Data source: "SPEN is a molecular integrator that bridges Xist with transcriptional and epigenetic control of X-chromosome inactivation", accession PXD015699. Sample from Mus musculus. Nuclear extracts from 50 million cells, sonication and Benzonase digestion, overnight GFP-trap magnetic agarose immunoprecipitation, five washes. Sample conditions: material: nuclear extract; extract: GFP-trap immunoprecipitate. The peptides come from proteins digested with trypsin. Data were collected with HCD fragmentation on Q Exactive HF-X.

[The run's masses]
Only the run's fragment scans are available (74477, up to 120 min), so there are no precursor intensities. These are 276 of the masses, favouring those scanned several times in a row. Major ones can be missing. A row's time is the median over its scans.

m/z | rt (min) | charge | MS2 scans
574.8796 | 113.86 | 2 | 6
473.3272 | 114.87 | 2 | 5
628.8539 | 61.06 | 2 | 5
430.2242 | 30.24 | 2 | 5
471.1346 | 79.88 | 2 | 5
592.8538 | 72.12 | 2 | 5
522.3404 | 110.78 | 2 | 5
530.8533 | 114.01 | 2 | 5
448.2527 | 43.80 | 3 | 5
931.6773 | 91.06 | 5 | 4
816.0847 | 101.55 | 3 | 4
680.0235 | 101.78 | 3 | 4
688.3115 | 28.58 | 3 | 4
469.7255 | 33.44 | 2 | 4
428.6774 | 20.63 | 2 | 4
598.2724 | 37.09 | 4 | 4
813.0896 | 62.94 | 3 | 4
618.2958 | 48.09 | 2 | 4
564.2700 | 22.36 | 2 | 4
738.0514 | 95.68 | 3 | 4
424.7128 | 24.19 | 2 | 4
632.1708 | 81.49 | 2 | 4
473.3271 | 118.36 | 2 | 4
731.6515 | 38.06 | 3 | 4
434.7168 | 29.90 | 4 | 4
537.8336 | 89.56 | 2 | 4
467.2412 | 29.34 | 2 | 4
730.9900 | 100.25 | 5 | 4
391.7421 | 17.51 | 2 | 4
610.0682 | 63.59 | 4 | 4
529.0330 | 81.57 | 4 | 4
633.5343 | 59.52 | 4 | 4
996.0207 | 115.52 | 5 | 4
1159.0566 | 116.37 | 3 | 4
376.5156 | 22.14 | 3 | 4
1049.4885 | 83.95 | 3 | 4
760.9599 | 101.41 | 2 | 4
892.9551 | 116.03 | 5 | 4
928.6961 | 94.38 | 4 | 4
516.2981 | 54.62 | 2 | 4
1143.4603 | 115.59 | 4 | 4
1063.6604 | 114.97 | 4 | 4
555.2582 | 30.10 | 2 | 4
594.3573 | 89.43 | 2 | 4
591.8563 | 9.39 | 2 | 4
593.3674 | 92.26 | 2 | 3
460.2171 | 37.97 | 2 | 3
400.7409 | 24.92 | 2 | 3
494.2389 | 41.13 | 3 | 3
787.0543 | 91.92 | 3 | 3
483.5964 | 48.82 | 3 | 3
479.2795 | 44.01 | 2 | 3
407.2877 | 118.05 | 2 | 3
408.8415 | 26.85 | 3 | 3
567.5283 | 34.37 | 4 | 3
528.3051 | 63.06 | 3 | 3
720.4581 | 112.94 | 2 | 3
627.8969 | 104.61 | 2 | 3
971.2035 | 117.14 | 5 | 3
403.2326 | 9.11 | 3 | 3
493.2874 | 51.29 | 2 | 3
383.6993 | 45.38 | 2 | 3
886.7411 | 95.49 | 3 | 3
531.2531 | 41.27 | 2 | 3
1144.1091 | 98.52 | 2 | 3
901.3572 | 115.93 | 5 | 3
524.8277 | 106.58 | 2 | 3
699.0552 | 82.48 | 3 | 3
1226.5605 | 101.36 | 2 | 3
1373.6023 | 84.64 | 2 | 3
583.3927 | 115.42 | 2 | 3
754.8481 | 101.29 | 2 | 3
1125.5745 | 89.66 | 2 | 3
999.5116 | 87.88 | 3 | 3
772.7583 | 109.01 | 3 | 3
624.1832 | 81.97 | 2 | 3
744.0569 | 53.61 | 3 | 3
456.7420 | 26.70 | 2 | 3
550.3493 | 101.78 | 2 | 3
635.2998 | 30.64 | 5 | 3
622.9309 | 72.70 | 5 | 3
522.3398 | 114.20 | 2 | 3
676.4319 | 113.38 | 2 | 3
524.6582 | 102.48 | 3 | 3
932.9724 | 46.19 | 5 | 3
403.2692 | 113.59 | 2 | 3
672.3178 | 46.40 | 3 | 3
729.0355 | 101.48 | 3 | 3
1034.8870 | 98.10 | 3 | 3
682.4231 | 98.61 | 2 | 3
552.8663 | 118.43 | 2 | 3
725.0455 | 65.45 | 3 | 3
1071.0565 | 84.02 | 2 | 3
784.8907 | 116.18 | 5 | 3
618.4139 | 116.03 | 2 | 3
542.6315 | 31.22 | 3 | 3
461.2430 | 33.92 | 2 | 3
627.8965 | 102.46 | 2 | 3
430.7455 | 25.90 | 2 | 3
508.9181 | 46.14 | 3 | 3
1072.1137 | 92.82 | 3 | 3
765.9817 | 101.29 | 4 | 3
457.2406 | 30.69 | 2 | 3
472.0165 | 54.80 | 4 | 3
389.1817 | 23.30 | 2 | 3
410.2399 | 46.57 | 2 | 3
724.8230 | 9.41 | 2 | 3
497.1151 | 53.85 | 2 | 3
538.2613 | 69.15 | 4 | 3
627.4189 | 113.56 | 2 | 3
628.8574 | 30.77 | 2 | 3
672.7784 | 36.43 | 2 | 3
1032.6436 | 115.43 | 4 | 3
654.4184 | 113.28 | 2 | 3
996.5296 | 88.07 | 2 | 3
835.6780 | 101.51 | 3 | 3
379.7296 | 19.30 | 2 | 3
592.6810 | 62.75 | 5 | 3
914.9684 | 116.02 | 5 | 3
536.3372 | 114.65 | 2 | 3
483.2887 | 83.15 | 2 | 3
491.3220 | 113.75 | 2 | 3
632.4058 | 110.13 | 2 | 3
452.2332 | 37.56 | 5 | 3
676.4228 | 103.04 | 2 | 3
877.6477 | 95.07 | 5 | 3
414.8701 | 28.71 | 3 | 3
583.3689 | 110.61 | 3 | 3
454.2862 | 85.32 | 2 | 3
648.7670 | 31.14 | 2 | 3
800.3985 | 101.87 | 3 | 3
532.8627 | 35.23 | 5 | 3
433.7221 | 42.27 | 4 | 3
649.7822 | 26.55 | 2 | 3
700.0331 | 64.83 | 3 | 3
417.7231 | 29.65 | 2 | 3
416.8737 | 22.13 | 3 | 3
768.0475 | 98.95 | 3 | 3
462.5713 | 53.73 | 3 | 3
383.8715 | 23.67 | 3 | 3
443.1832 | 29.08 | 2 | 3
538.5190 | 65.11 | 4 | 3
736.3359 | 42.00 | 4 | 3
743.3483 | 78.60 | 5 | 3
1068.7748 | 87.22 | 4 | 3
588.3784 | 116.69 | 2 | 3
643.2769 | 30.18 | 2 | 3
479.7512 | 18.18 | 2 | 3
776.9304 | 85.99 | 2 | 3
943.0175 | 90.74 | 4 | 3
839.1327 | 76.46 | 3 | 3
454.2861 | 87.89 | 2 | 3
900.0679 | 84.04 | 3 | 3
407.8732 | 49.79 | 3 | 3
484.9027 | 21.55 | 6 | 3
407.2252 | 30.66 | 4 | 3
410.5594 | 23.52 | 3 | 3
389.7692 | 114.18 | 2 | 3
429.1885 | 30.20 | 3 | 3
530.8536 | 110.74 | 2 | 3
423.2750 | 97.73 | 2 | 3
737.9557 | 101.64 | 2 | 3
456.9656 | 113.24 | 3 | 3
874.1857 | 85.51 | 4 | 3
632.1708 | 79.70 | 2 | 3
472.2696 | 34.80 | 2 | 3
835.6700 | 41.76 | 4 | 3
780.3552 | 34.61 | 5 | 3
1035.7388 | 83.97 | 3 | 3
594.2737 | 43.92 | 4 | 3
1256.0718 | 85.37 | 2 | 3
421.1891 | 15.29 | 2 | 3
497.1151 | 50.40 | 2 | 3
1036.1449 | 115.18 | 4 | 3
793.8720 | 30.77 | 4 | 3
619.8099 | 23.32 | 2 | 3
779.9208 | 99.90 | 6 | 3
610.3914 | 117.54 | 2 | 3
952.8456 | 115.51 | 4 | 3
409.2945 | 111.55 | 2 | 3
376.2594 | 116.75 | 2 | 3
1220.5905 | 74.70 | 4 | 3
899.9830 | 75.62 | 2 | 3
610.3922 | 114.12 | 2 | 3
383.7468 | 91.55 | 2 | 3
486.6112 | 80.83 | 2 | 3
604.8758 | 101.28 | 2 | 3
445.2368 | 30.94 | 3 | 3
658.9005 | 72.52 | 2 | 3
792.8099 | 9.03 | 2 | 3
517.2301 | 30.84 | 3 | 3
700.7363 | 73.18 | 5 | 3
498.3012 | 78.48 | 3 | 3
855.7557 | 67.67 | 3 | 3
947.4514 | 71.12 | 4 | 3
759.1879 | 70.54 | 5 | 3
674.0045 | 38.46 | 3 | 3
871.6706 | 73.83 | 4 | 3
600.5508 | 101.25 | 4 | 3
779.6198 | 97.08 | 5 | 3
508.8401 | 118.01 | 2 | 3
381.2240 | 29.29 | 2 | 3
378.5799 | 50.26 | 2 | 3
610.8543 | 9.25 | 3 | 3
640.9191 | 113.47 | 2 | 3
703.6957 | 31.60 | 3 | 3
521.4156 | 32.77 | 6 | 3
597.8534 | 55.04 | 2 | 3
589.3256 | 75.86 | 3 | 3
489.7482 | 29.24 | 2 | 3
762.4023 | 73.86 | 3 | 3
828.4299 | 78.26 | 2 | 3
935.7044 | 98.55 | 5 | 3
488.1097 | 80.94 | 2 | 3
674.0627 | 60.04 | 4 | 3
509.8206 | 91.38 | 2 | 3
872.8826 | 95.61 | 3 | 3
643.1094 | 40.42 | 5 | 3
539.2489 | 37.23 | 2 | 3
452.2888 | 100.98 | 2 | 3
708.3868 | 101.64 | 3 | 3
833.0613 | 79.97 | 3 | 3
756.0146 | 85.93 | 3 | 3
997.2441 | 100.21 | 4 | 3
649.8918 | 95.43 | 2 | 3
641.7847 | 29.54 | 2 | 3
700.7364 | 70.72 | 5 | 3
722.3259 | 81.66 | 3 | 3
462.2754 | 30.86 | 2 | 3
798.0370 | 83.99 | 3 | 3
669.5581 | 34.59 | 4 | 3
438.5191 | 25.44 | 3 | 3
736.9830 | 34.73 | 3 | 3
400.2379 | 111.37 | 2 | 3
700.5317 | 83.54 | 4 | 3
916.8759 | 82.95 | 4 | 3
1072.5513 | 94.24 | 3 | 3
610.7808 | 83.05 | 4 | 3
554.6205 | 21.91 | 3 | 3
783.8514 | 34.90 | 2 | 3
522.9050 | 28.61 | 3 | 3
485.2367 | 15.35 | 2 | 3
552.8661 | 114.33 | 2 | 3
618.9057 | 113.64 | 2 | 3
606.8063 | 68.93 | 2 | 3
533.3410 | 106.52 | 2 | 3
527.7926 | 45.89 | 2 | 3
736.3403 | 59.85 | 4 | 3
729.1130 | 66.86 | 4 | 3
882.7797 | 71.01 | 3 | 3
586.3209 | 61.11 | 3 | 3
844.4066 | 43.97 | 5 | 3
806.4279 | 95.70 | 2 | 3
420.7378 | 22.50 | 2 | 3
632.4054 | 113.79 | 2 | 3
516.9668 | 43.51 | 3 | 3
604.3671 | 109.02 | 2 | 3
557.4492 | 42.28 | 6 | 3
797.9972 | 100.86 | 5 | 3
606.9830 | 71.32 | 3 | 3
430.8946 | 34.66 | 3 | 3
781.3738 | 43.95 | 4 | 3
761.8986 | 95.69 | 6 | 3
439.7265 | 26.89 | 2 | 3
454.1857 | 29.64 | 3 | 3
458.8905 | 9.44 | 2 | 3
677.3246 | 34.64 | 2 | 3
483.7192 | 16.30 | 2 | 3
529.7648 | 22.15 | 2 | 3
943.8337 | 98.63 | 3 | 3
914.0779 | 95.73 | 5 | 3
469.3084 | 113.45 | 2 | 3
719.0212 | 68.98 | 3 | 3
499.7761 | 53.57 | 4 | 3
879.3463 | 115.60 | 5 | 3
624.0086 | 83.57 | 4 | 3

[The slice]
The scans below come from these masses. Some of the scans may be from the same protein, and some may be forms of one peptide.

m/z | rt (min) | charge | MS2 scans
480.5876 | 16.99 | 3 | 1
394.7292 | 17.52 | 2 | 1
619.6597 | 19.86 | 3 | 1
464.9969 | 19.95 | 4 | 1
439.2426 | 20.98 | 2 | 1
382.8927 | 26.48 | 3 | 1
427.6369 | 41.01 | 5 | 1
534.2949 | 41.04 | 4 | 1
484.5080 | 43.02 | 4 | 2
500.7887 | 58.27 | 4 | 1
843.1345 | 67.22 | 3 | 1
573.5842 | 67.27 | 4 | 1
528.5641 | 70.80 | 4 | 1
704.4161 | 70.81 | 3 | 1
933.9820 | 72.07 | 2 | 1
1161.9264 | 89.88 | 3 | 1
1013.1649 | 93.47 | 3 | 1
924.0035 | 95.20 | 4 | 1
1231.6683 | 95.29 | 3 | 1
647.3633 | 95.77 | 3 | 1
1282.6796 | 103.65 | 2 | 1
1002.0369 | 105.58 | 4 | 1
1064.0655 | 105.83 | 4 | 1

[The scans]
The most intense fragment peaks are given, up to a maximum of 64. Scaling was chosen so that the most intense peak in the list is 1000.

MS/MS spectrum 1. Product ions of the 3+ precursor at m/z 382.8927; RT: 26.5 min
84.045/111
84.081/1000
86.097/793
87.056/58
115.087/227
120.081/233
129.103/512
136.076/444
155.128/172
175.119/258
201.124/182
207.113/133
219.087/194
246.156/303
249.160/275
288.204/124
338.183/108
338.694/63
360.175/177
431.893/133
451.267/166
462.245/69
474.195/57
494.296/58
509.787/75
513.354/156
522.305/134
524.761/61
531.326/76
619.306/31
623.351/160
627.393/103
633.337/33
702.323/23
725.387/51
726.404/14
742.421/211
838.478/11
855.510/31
Identified fragments: 84.081 is Imm-K-NH3; 86.097 is Imm-L/I; 136.076 is Imm-Y; 175.119 is y1; 742.421 is y6; 513.354 is y4; 288.204 is y2; 627.393 is y5; 509.787 is y8++; 87.056 is Imm-N; 725.387 is y6-NH3; 855.510 is y7; 838.478 is y7-NH3
Proposed peptide: KYIDNPKLR
Estimated confidence: 0.99
Source protein: ATP-dependent RNA helicase DDX1 (Ddx1, Q91VR5)

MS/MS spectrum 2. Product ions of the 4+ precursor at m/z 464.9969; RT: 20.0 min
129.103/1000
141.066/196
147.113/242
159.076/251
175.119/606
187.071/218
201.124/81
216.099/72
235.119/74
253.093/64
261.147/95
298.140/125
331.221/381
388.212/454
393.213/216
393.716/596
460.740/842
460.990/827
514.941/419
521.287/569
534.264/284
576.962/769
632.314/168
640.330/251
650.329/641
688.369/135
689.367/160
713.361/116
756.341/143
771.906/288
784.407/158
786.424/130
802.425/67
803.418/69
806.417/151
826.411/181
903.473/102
Identified fragments: 129.103 is y1-H2O; 460.740 is p-NH3++++; 460.990 is p-NH3++++ 13C; 576.962 is y15+++; 650.329 is y5; 521.287 is y4; 514.941 is y13+++; 771.906 is y13++; 159.076 is internal GE-CO; 147.113 is y1; 187.071 is internal GE; 826.411 is b7; 632.314 is y5-H2O; 806.417 is y7; 298.140 is b3-NH3; 903.473 is y8; 261.147 is y4++
Proposed peptide: KGEPEREKPGVESMRK
Estimated confidence: 0.99
Source protein: Nck-associated protein 1 (Nckap1, P28660)

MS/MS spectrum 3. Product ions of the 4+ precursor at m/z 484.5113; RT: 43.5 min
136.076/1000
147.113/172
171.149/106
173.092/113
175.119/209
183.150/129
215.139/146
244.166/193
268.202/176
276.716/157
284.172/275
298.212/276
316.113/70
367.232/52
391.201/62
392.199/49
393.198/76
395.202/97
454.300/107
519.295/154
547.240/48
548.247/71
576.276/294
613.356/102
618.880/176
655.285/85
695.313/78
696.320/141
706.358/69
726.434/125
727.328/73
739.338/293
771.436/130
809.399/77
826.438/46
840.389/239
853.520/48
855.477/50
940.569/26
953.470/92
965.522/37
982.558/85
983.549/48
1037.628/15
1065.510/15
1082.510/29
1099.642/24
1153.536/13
Identified fragments: 136.076 is Imm-Y; 576.276 is y4; 739.338 is y5; 284.172 is y2; 840.389 is y6; 147.113 is y1; 215.139 is internal LT; 395.202 is y3-H2O; 953.470 is y7; 982.558 is b9; 316.113 is internal DAE; 853.520 is b8; 826.438 is b14++; 965.522 is b9-NH3; 1082.510 is y8; 1065.510 is y8-NH3; 1153.536 is y9
Proposed peptide: KKPLLSDAELTYYEHK
Estimated confidence: 0.99
Source protein: PCF11 cleavage and polyadenylation factor subunit (Pcf11, A0A9S4HM55)

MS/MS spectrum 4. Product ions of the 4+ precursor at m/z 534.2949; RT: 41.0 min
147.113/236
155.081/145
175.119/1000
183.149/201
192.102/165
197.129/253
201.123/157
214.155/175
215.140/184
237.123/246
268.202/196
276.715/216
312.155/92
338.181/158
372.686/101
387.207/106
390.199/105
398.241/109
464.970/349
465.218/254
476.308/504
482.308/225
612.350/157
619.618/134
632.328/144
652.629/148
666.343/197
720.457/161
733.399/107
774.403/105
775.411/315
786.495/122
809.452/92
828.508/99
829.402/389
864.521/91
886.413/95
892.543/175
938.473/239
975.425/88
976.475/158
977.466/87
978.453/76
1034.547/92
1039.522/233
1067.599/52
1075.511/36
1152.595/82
Against scan 3, the neutral mass is about 199.13 Da heavier. The peaks in common include scan 3's y1. Moved by the same mass: that scan's y4 to 775.411 (y6 here), y5 to 938.473 (y7 here), y6 to 1039.522 (y8 here).
Identified fragments: 775.411 is y6; 938.473 is y7; 147.113 is y1; 1039.522 is y8; 612.350 is y5; 201.123 is y2-NH3; 632.328 is y10-H2O++
Proposed peptide: KKPLLSDAELTYYEHKAK
Estimated confidence: 0.90
Source protein: PCF11 cleavage and polyadenylation factor subunit (Pcf11, A0A9S4HM55)

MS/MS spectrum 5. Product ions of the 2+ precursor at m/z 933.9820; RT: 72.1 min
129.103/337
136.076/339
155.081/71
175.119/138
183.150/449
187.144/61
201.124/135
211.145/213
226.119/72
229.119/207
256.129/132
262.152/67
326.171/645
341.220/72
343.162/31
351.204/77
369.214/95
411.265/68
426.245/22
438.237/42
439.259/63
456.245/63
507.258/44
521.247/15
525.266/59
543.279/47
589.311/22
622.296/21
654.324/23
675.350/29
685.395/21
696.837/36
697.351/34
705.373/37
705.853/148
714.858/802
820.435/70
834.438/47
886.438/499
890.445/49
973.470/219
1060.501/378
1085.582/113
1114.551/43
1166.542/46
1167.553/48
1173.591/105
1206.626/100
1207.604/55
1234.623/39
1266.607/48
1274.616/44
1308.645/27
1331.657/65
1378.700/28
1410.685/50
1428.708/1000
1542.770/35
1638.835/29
Identified fragments: 1428.708 is y15; 714.858 is y15++; 326.171 is b3; 886.438 is y9; 183.150 is internal LP-CO; 1060.501 is y11; 973.470 is y10; 211.145 is internal LP; 229.119 is b2; 705.853 is y15-H2O++; 175.119 is y1; 201.124 is a2; 256.129 is internal PGT; 1173.591 is y12; 369.214 is internal IPGT; 155.081 is internal PG; 262.152 is y2; 1331.657 is y14; 456.245 is internal PGTIS; 439.259 is b4; 543.279 is internal PGTISS; 1638.835 is y17
Proposed peptide: DLPIPGTISSPGGGNLESR
Estimated confidence: 0.99
Source protein: Snf2-related CREBBP activator protein (Srcap, A0A087WQ44)

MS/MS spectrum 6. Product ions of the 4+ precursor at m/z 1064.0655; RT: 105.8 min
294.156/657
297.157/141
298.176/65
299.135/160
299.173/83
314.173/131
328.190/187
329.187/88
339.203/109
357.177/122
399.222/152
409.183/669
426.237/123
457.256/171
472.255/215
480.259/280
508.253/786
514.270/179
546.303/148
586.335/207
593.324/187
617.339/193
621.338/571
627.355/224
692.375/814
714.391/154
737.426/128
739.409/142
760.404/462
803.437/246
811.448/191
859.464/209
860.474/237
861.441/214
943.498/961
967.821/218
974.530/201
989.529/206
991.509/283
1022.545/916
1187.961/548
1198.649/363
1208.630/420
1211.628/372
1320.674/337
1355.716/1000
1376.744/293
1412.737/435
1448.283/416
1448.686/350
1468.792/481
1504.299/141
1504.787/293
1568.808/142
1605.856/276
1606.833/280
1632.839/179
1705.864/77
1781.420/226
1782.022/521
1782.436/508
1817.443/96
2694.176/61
Identified fragments: 1355.716 is y11; 1022.545 is y8; 692.375 is b7; 508.253 is b5; 409.183 is b4; 294.156 is b3; 621.338 is b6; 1187.961 is y31+++; 1468.792 is y12; 1412.737 is b14-H2O; 1211.628 is y32+++; 1376.744 is y23++; 480.259 is a5; 1605.856 is y13; 803.437 is y13++; 1781.420 is y31++; 989.529 is b10; 811.448 is y6; 328.190 is internal DVL; 1632.839 is y28++; 399.222 is internal DVLA; 1568.808 is y27++; 1504.299 is y26++; 314.173 is internal VDV; 426.237 is internal PTVQ; 357.177 is internal VQE; 298.176 is internal PTV
Proposed peptide: GHVDVLAPTVQELAALEKEAQTSFLHLGYLPNQLFRTF
Estimated confidence: 0.90
Source protein: ATP-dependent RNA helicase DDX1 (Ddx1, Q91VR5)

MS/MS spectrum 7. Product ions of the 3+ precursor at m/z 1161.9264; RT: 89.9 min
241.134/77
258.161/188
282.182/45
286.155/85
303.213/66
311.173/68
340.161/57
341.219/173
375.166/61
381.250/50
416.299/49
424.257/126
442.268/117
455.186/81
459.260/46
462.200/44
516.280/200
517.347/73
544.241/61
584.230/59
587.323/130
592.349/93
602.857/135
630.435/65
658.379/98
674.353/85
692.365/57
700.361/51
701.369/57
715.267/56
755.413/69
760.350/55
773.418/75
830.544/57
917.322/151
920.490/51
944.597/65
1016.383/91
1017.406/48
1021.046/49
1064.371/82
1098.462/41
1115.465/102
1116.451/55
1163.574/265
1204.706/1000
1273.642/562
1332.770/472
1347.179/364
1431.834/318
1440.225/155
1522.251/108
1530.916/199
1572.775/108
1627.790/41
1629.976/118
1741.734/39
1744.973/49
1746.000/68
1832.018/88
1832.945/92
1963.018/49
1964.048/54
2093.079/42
Identified fragments: 1204.706 is y10; 1273.642 is y22++; 1332.770 is y11; 1347.179 is y23++; 1431.834 is y12; 1530.916 is y13; 341.219 is b3; 1440.225 is y25++; 602.857 is y10++; 587.323 is b5-H2O; 424.257 is b4-H2O; 1629.976 is y14; 442.268 is b4; 658.379 is y11-NH3++; 1832.018 is y16; 674.353 is b6-H2O; 455.186 is internal PNQD; 773.418 is b7-H2O; 517.347 is y4; 303.213 is y2; 944.597 is y8; 630.435 is y5; 375.166 is internal PYN; 584.230 is internal PNQDE; 340.161 is internal PNQ; 830.544 is y7; 692.365 is b6; 920.490 is b8-H2O; 1744.973 is y15; 416.299 is y3; 462.200 is internal PYNS; 1627.790 is y28-NH3++
Proposed peptide: LVQTYSVFPNQDEMSDVVVQPYNSLLTLKR
Estimated confidence: 0.90
Source protein: Tubulin gamma-1 chain (Tubg1, P83887) (or a close relative)

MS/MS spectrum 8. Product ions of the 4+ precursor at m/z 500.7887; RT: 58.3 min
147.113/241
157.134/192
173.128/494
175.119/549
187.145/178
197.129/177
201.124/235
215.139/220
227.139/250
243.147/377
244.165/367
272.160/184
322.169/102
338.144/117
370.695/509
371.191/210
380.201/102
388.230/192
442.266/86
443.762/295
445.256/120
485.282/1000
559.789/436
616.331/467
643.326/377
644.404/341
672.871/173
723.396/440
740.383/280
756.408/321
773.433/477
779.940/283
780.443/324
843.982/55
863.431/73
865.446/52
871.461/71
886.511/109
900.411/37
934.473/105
Identified fragments: 175.119 is y1; 616.331 is y11++; 723.396 is y13++; 559.789 is y10++; 780.443 is y14++ 13C; 779.940 is y14++; 157.134 is a2; 672.871 is y12++; 445.256 is y8++; 442.266 is b4; 843.982 is y15++
Proposed peptide: LAEKLTILNDRGVGMLTR
Estimated confidence: 0.90
Source protein: Nck-associated protein 1 (Nckap1, P28660)

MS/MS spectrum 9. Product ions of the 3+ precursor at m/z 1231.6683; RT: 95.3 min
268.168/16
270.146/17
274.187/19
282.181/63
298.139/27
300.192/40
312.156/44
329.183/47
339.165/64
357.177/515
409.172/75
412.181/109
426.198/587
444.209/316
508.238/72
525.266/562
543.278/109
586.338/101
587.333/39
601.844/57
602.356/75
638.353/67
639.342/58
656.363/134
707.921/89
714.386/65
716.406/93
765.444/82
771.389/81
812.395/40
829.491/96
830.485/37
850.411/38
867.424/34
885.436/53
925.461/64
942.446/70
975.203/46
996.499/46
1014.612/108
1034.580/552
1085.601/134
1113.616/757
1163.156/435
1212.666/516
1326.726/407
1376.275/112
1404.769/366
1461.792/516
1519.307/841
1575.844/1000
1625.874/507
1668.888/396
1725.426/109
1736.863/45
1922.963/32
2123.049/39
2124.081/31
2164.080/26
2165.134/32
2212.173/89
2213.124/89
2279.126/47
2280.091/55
Identified fragments: 1575.844 is y30++; 1519.307 is y29++; 1113.616 is y21++; 426.198 is b4-H2O; 525.266 is b5-H2O; 1034.580 is y19++; 1212.666 is y23++; 1461.792 is y28++; 357.177 is b3; 1163.156 is y22++; 1326.726 is y25++; 1668.888 is y32++; 1404.769 is y27++; 444.209 is b4; 656.363 is b6; 1376.275 is y26++; 543.278 is b5; 1725.426 is y33++; 1014.612 is y9; 829.491 is y7; 716.406 is y6; 707.921 is y13++; 765.444 is y14++; 771.389 is b7; 602.356 is y5; 942.446 is b9; 638.353 is b6-H2O; 339.165 is b3-H2O; 282.181 is internal LSV-H2O; 639.342 is b6-NH3; 601.844 is y11++; 885.436 is b8; 2279.126 is b22; 329.183 is a3; 300.192 is internal LSV; 867.424 is b8-H2O; 274.187 is y2
Proposed peptide: DQLSVLDNGVDIVVGTPGRLDDLVSTGKLNLSQVR
Estimated confidence: 0.99
Source protein: ATP-dependent RNA helicase DDX1 (Ddx1, Q91VR5)

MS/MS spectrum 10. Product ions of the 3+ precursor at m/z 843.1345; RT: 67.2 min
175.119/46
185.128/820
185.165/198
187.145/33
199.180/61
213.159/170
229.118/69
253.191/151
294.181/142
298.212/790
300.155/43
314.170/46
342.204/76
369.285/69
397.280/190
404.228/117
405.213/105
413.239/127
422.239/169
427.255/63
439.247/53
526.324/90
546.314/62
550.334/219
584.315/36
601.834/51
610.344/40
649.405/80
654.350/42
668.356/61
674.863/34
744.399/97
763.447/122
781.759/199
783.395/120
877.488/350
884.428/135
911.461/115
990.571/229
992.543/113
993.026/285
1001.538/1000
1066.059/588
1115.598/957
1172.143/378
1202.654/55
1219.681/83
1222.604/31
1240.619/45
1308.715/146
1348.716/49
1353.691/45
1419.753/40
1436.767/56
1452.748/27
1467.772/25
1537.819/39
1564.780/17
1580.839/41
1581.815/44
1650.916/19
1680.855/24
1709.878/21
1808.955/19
Identified fragments: 1001.538 is y17++; 1115.598 is y19++; 185.128 is b2; 298.212 is b3; 1066.059 is y18++; 1172.143 is y20++; 877.488 is y7; 993.026 is y17-NH3++; 990.571 is y8; 550.334 is y4; 781.759 is y20+++; 185.165 is internal IV-CO; 397.280 is b4; 213.159 is internal IV; 422.239 is y3; 1308.715 is b12; 294.181 is y2; 763.447 is y6; 404.228 is y3-H2O; 405.213 is y3-NH3; 526.324 is b5; 1219.681 is y10; 649.405 is y5; 342.204 is internal IVE; 369.285 is a4; 229.118 is internal VE; 546.314 is y9++; 1436.767 is b13; 1202.654 is y10-NH3; 439.247 is y7++; 601.834 is y10-NH3++; 1348.716 is y11; 314.170 is internal ELA; 1419.753 is y12; 610.344 is y10++; 1537.819 is b14; 674.863 is y11++; 1650.916 is b15
Proposed peptide: ALIVEPSRELAEQTLNNVKQFK
Estimated confidence: 0.99
Source protein: ATP-dependent RNA helicase DDX1 (Ddx1, Q91VR5)

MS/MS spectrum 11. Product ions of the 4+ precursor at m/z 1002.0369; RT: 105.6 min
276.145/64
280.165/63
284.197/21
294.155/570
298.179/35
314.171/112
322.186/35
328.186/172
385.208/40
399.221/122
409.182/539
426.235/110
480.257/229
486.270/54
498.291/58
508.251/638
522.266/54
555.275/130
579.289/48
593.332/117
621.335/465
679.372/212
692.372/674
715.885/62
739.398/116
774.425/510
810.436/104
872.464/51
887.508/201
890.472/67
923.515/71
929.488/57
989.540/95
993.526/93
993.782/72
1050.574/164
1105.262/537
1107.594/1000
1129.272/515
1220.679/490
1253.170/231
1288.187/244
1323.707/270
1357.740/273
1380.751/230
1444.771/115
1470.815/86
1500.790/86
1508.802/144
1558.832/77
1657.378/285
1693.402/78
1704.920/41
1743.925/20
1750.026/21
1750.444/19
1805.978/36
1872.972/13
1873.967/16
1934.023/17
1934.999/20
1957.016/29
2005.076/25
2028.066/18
Compared with scan 6, this peptide measures about 248.11 Da lighter. Shared peaks include that scan's b3, b4, b5, b6, b7 and b10. Moved by the same mass, divided by the ion's charge: scan 6's y8 to 774.425 (y6 here), y11 to 1107.594 (y9 here), y12 to 1220.679 (y10 here), y13 to 1357.740 (y11 here), y13++ to 679.372 (y11++ here).
Identified fragments: 1107.594 is y9; 692.372 is b7; 508.251 is b5; 294.155 is b3; 409.182 is b4; 1105.262 is y29+++; 774.425 is y6; 1220.679 is y10; 621.335 is b6; 1657.378 is y29++; 1357.740 is y11; 1323.707 is y23++; 1288.187 is y22++; 480.257 is a5; 679.372 is y11++; 887.508 is y7; 328.186 is internal DVL; 1050.574 is y8; 1508.802 is y26++; 555.275 is internal PTVQE; 399.221 is internal DVLA; 1444.771 is y25++; 314.171 is internal VDV; 426.235 is internal PTVQ; 989.540 is b10; 1470.815 is y12; 890.472 is b9; 276.145 is b3-H2O; 715.885 is b14++; 486.270 is b10-H2O++; 872.464 is b17++; 1704.920 is y14; 385.208 is internal ELAA; 1805.978 is y15; 322.186 is y2; 2005.076 is y17; 284.197 is internal VLA; 1743.925 is b17; 1934.023 is y16
Proposed peptide: GHVDVLAPTVQELAALEKEAQTSFLHLGYLPNQLFR
Estimated confidence: 0.99
Source protein: ATP-dependent RNA helicase DDX1 (Ddx1, Q91VR5)

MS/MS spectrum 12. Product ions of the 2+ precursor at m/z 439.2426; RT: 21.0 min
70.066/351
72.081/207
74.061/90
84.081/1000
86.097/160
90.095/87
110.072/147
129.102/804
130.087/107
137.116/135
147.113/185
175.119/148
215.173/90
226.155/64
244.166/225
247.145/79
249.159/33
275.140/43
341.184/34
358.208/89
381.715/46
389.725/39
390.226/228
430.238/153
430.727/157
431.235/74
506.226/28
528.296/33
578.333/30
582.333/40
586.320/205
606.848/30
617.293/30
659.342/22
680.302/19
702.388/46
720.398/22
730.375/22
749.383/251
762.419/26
Against scan 1, the neutral mass is about 269.19 Da lighter. Shifted by that mass: scan 1's y4 to 244.166 (y2 here), y5 to 358.208 (y3 here), y7 to 586.320 (y5 here).
Identified fragments: 84.081 is Imm-K-NH3; 129.102 is y1-H2O; 70.066 is Imm-P; 749.383 is y6; 244.166 is y2; 586.320 is y5; 147.113 is y1; 86.097 is Imm-L/I; 430.727 is p-NH3++; 430.238 is p-H2O++; 130.087 is y1-NH3; 358.208 is y3; 226.155 is y2-H2O; 275.140 is b2-NH3; 341.184 is y3-NH3; 617.293 is b5-NH3; 506.226 is internal YIDN
Proposed peptide: KYIDNPK
Estimated confidence: 0.99
Source protein: ATP-dependent RNA helicase DDX1 (Ddx1, Q91VR5)

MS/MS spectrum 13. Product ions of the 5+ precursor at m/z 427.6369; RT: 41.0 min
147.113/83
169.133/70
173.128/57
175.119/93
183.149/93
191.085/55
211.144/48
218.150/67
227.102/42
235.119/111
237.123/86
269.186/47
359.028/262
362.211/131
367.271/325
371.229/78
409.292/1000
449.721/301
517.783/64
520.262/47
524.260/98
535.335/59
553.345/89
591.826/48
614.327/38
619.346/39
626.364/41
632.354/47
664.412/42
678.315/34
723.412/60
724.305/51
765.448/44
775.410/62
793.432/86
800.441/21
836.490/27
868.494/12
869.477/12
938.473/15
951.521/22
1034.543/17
Same neutral mass as scan 4, in a different charge state and at about the same time. Recurring here: that scan's y1, y6 and y7.
Identified fragments: 147.113 is y1; 218.150 is y2; 775.410 is y6; 520.262 is y8++; 765.448 is b7-NH3; 836.490 is b8-NH3; 938.473 is y7
Proposed peptide: KKPLLSDAELTYYEHKAK
Estimated confidence: 0.90
Source protein: PCF11 cleavage and polyadenylation factor subunit (Pcf11, A0A9S4HM55)

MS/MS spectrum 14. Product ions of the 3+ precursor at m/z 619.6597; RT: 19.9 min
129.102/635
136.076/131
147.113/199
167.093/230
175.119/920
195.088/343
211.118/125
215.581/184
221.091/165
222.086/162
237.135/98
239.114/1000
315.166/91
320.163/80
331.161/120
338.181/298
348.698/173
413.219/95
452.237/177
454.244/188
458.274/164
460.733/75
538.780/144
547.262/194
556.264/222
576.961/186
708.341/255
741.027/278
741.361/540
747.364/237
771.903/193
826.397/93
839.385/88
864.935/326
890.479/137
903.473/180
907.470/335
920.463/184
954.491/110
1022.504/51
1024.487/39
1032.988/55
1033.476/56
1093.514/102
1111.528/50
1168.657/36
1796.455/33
The same neutral mass as scan 2, at another charge and at about the same time. The peaks in common include that scan's b7, y1, y8, y13++ and y15+++.
Identified fragments: 129.102 is y1-H2O; 864.935 is y15++; 147.113 is y1; 771.903 is y13++; 576.961 is y15+++; 903.473 is y8; 452.237 is y8++; 954.491 is b8; 826.397 is b7; 315.166 is b3
Proposed peptide: KGEPEREKPGVESMRK
Estimated confidence: 0.90
Source protein: Nck-associated protein 1 (Nckap1, P28660)

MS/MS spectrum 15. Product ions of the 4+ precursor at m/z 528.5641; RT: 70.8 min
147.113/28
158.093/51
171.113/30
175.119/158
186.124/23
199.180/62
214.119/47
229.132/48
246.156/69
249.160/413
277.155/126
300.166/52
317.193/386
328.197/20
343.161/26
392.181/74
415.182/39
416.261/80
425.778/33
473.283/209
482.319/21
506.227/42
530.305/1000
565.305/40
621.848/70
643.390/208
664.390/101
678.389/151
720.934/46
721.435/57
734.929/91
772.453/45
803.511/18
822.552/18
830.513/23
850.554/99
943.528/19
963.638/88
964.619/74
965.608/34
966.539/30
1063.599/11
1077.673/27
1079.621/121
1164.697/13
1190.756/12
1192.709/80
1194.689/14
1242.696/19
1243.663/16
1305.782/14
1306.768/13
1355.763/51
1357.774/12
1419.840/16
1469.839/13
Identified fragments: 530.305 is y6; 249.160 is a2; 317.193 is y3; 473.283 is y5; 643.390 is y7; 175.119 is y1; 678.389 is b11++; 277.155 is b2; 734.929 is b12++; 416.261 is y4; 392.181 is b3; 621.848 is b10++; 246.156 is y2; 300.166 is y3-NH3; 1355.763 is b11; 158.093 is y1-NH3; 229.132 is y2-NH3; 214.119 is internal GGV; 506.227 is b4; 565.305 is b9++; 965.608 is y10-NH3; 171.113 is internal IG; 343.161 is internal IDN; 1242.696 is b10; 803.511 is y15++
Proposed peptide: YIDNPKLRELLIIGGVAAR
Estimated confidence: 0.99
Source protein: ATP-dependent RNA helicase DDX1 (Ddx1, Q91VR5)

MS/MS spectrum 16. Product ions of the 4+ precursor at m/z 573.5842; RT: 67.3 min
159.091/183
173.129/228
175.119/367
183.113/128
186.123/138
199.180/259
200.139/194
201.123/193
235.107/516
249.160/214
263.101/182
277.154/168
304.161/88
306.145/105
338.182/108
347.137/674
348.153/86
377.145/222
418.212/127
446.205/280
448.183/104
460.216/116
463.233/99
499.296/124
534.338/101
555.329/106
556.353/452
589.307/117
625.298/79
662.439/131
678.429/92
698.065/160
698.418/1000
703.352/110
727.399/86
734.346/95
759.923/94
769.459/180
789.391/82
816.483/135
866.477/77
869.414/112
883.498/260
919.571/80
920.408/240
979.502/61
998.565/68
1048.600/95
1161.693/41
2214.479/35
Identified fragments: 175.119 is y1; 200.139 is b2; 698.065 is y18+++; 816.483 is y14++; 662.439 is y5; 183.113 is b2-NH3; 534.338 is y4; 1048.600 is y9; 759.923 is y13++; 919.571 is y8; 998.565 is b9-H2O; 1161.693 is y10
Proposed peptide: AKPSYLIDKNLESAVKFIVR
Estimated confidence: 0.90
Source protein: Nck-associated protein 1 (Nckap1, P28660)
Probable co-eluting peptide: DFNAPALLER, charge 2, m/z 573.30; its peaks: 263.101 is b2; 304.161 is y2; 377.145 is b3; 448.183 is b4; 698.418 is y6; 769.459 is y7; 883.498 is y8

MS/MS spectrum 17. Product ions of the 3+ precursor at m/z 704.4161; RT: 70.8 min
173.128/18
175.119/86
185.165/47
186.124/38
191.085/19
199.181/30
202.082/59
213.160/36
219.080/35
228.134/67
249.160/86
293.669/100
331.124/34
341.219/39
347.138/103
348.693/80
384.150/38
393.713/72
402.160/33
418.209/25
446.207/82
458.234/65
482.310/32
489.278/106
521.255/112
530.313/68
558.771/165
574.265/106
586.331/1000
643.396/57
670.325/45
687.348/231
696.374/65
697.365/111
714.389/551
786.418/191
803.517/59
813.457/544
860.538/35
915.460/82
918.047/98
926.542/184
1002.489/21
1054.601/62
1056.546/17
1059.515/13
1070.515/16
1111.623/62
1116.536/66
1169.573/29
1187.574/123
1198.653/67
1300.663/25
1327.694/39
The same neutral mass as scan 15, in a different charge state and at about the same time. The peaks in common include scan 15's y1, y6, y7 and y15++.
Identified fragments: 918.047 is y17++; 249.160 is a2; 175.119 is y1; 530.313 is y6; 803.517 is y15++; 643.396 is y7; 860.538 is y16++
Proposed peptide: YIDNPKLRELLIIGGVAAR
Estimated confidence: 0.90
Source protein: ATP-dependent RNA helicase DDX1 (Ddx1, Q91VR5)

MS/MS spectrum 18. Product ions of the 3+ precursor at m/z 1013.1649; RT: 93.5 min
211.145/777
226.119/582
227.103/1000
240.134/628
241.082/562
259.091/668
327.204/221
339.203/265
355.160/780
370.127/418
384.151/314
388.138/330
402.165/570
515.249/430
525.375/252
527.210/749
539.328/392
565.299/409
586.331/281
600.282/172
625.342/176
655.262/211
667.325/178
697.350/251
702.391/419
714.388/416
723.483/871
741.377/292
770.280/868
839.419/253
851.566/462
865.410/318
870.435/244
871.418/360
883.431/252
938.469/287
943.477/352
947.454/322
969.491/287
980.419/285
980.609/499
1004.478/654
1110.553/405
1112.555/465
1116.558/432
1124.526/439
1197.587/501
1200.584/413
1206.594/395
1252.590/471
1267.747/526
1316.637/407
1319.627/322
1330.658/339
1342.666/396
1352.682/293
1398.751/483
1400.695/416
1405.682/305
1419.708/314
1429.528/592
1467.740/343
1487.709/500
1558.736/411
Identified fragments: none made
Proposed peptide: unassigned

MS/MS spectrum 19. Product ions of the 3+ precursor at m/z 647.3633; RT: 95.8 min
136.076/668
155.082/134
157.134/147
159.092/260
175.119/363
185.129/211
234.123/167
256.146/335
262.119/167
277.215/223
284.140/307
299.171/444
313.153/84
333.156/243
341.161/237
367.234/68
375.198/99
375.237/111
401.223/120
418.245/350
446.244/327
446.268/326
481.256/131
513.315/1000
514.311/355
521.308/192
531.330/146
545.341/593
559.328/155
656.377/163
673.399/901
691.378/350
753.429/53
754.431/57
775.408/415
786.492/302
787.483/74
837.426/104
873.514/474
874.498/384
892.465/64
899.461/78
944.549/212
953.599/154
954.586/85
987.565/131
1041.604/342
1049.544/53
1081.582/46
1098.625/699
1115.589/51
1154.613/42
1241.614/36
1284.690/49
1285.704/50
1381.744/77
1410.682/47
Identified fragments: 673.399 is y6; 1098.625 is y11; 545.341 is y5; 873.514 is y8; 299.171 is b3; 175.119 is y1; 418.245 is a4; 691.378 is y13++; 1041.604 is y10; 256.146 is internal PW-CO; 446.244 is b4; 446.268 is y4; 284.140 is internal PW; 786.492 is y7; 159.092 is Imm-W; 333.156 is internal ANF; 341.161 is internal PWG; 944.549 is y9; 185.129 is b2; 521.308 is y10++; 234.123 is internal NF-CO; 262.119 is internal NF; 656.377 is b6; 559.328 is b5; 157.134 is a2; 531.330 is a5; 155.082 is internal GP; 375.237 is y3; 313.153 is internal GPAS; 899.461 is b8; 1381.744 is y13; 1049.544 is b10-H2O; 1285.704 is y12 13C; 1284.690 is y12; 1081.582 is y11-NH3; 1154.613 is b11
Proposed peptide: LANFIPWGPASIQVALSR
Estimated confidence: 0.99
Source protein: Tubulin gamma-1 chain (Tubg1, P83887) (or a close relative)

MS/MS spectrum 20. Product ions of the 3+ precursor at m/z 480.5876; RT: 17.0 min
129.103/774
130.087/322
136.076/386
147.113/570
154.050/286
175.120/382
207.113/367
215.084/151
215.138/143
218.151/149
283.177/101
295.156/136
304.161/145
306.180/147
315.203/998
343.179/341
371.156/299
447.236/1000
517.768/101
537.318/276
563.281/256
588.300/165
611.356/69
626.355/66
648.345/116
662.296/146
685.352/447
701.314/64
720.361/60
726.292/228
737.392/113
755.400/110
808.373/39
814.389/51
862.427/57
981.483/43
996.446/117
Identified fragments: 315.203 is y3; 129.103 is y1-H2O; 147.113 is y1; 685.352 is y7; 343.179 is y7++; 130.087 is y1-NH3; 371.156 is internal PGTD; 563.281 is b12++; 588.300 is y6; 218.151 is y2; 648.345 is y13++; 737.392 is b8-H2O; 755.400 is b8; 283.177 is internal PGK; 611.356 is internal PGKAKE; 626.355 is b7; 814.389 is y8
Proposed peptide: SGPGKAKEPGTDPAK
Estimated confidence: 0.99
Source protein: Zinc finger protein 609 (Znf609, Q8BZ47)

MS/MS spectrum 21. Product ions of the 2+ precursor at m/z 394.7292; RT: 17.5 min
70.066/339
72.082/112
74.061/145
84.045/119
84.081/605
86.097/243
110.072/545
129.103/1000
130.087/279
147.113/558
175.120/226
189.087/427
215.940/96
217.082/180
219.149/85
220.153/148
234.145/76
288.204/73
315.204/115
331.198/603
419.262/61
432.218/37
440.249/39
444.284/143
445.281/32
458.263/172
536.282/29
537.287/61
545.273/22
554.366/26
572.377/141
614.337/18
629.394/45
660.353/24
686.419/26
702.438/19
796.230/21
Identified fragments: 129.103 is y1-H2O; 84.081 is Imm-K-NH3; 331.198 is y3; 147.113 is y1; 189.087 is a2; 70.066 is Imm-P; 130.087 is y1-NH3; 86.097 is Imm-L/I; 217.082 is b2; 458.263 is b4; 444.284 is y4; 572.377 is y5; 84.045 is Imm-E-H2O; 234.145 is y2; 440.249 is b4-H2O; 554.366 is y5-H2O
Proposed peptide: SEKIPSK
Estimated confidence: 0.99
Source protein: Zinc finger protein 609 (Znf609, Q8BZ47) (or a close relative)

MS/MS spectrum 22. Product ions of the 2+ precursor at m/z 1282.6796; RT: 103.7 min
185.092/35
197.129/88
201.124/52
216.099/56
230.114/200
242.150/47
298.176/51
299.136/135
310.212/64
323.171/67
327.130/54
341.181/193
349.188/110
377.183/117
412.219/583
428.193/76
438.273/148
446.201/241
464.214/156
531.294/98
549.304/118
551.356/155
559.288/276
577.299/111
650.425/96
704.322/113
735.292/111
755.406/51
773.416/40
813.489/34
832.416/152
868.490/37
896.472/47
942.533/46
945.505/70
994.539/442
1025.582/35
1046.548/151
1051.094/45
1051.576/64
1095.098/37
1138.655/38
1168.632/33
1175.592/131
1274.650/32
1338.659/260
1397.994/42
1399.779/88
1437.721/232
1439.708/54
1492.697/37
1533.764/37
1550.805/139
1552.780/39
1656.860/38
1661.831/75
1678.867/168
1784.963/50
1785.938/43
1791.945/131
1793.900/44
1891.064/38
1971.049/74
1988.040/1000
Identified fragments: 994.539 is y17++; 559.288 is b6-H2O; 1338.659 is y11; 446.201 is b5-H2O; 1437.721 is y12; 230.114 is b3; 1678.867 is y14; 464.214 is b5; 551.356 is internal PVIQI; 832.416 is y7; 1046.548 is y9; 438.273 is internal PVIQ; 1550.805 is y13; 1791.945 is y15; 1175.592 is y10; 549.304 is a6; 377.183 is b4; 704.322 is y6; 577.299 is b6; 349.188 is a4; 650.425 is internal PVIQIV; 197.129 is internal PV; 1661.831 is y14-NH3; 1971.049 is y17-NH3; 945.505 is y8; 310.212 is internal IPV; 201.124 is internal SI; 298.176 is internal SIP; 755.406 is b8-H2O; 896.472 is y15++; 242.150 is internal IQ; 773.416 is b8; 868.490 is b9-H2O
Proposed peptide: TGAFSIPVIQIVYETLKDQQEGK
Estimated confidence: 0.99
Source protein: ATP-dependent RNA helicase DDX1 (Ddx1, Q91VR5)

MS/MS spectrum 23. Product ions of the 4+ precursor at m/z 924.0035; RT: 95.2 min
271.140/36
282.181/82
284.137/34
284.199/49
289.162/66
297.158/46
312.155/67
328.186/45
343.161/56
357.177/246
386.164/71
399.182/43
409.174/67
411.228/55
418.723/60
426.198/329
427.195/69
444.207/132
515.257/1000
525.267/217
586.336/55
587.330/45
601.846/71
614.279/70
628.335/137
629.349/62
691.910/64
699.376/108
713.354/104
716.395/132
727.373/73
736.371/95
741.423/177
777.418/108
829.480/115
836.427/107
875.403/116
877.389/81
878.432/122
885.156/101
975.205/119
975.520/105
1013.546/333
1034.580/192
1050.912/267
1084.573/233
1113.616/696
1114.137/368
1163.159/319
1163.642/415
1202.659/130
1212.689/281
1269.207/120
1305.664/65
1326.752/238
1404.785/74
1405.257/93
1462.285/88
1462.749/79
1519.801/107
The same neutral mass as scan 9, in a different charge state and at about the same time. Shared peaks include scan 9's y7, y11++, y19++, y21++, y22++, y23++, y25++ and y27++.
Identified fragments: 1113.616 is y21++; 426.198 is b4-H2O; 1163.159 is y22++; 1212.689 is y23++; 1050.912 is y30+++; 357.177 is b3; 1326.752 is y25++; 525.267 is b5-H2O; 1034.580 is y19++; 444.207 is b4; 716.395 is y6; 1269.207 is y24++; 829.480 is y7; 699.376 is y6-NH3; 1404.785 is y27++; 601.846 is y11++; 343.161 is internal LDN; 328.186 is internal VLD; 271.140 is internal NGV
Proposed peptide: DQLSVLDNGVDIVVGTPGRLDDLVSTGKLNLSQVR
Estimated confidence: 0.90
Source protein: ATP-dependent RNA helicase DDX1 (Ddx1, Q91VR5)

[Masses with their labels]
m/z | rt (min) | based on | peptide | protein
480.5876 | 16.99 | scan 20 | SGPGKAKEPGTDPAK | Znf609
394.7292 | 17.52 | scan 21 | SEKIPSK | Znf609 (or a close relative)
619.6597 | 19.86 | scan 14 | KGEPEREKPGVESMRK | Nckap1
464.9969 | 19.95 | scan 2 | KGEPEREKPGVESMRK | Nckap1
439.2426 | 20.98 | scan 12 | KYIDNPK | Ddx1
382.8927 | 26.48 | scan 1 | KYIDNPKLR | Ddx1
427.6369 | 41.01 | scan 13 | KKPLLSDAELTYYEHKAK | Pcf11
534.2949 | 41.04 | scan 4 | KKPLLSDAELTYYEHKAK | Pcf11
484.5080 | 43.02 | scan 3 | KKPLLSDAELTYYEHK | Pcf11
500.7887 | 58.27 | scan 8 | LAEKLTILNDRGVGMLTR | Nckap1
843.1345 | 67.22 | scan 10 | ALIVEPSRELAEQTLNNVKQFK | Ddx1
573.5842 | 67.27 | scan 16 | AKPSYLIDKNLESAVKFIVR | Nckap1
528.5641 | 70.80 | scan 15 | YIDNPKLRELLIIGGVAAR | Ddx1
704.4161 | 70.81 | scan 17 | YIDNPKLRELLIIGGVAAR | Ddx1
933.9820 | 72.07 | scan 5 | DLPIPGTISSPGGGNLESR | Srcap
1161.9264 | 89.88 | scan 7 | LVQTYSVFPNQDEMSDVVVQPYNSLLTLKR | Tubg1 (or a close relative)
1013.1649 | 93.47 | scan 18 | unknown | -
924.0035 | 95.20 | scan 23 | DQLSVLDNGVDIVVGTPGRLDDLVSTGKLNLSQVR | Ddx1
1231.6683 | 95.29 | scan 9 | DQLSVLDNGVDIVVGTPGRLDDLVSTGKLNLSQVR | Ddx1
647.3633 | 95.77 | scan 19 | LANFIPWGPASIQVALSR | Tubg1 (or a close relative)
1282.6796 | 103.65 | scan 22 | TGAFSIPVIQIVYETLKDQQEGK | Ddx1
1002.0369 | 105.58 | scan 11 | GHVDVLAPTVQELAALEKEAQTSFLHLGYLPNQLFR | Ddx1
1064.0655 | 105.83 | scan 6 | GHVDVLAPTVQELAALEKEAQTSFLHLGYLPNQLFRTF | Ddx1

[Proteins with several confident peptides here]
- Scans 1, 6, 9, 10, 11, 12, 15, 17, 22 and 23: 8 peptides of ATP-dependent RNA helicase DDX1 (Ddx1, Q91VR5). These scans cover residues 53-75, 289-365 and 703-740 of its 740 residues.
- Scans 2, 8, 14 and 16: 3 peptides of Nck-associated protein 1 (Nckap1, P28660). These scans cover residues 13-30, 43-62 and 652-667 of its 1128 residues.
- Scans 3, 4 and 13: 2 peptides of PCF11 cleavage and polyadenylation factor subunit (Pcf11, A0A9S4HM55). These scans cover residues 510-527 of its 1476 residues.
- Scans 7 and 19: 2 peptides of Tubulin gamma-1 chain (Tubg1, P83887). These scans cover residues 165-194 and 345-362 of its 451 residues. Each could also come from a close relative.
- Scans 20 and 21: 2 peptides of Zinc finger protein 609 (Znf609, Q8BZ47). These scans cover residues 644-650 and 1064-1078 of its 1413 residues. 1 of the peptides could also come from a close relative.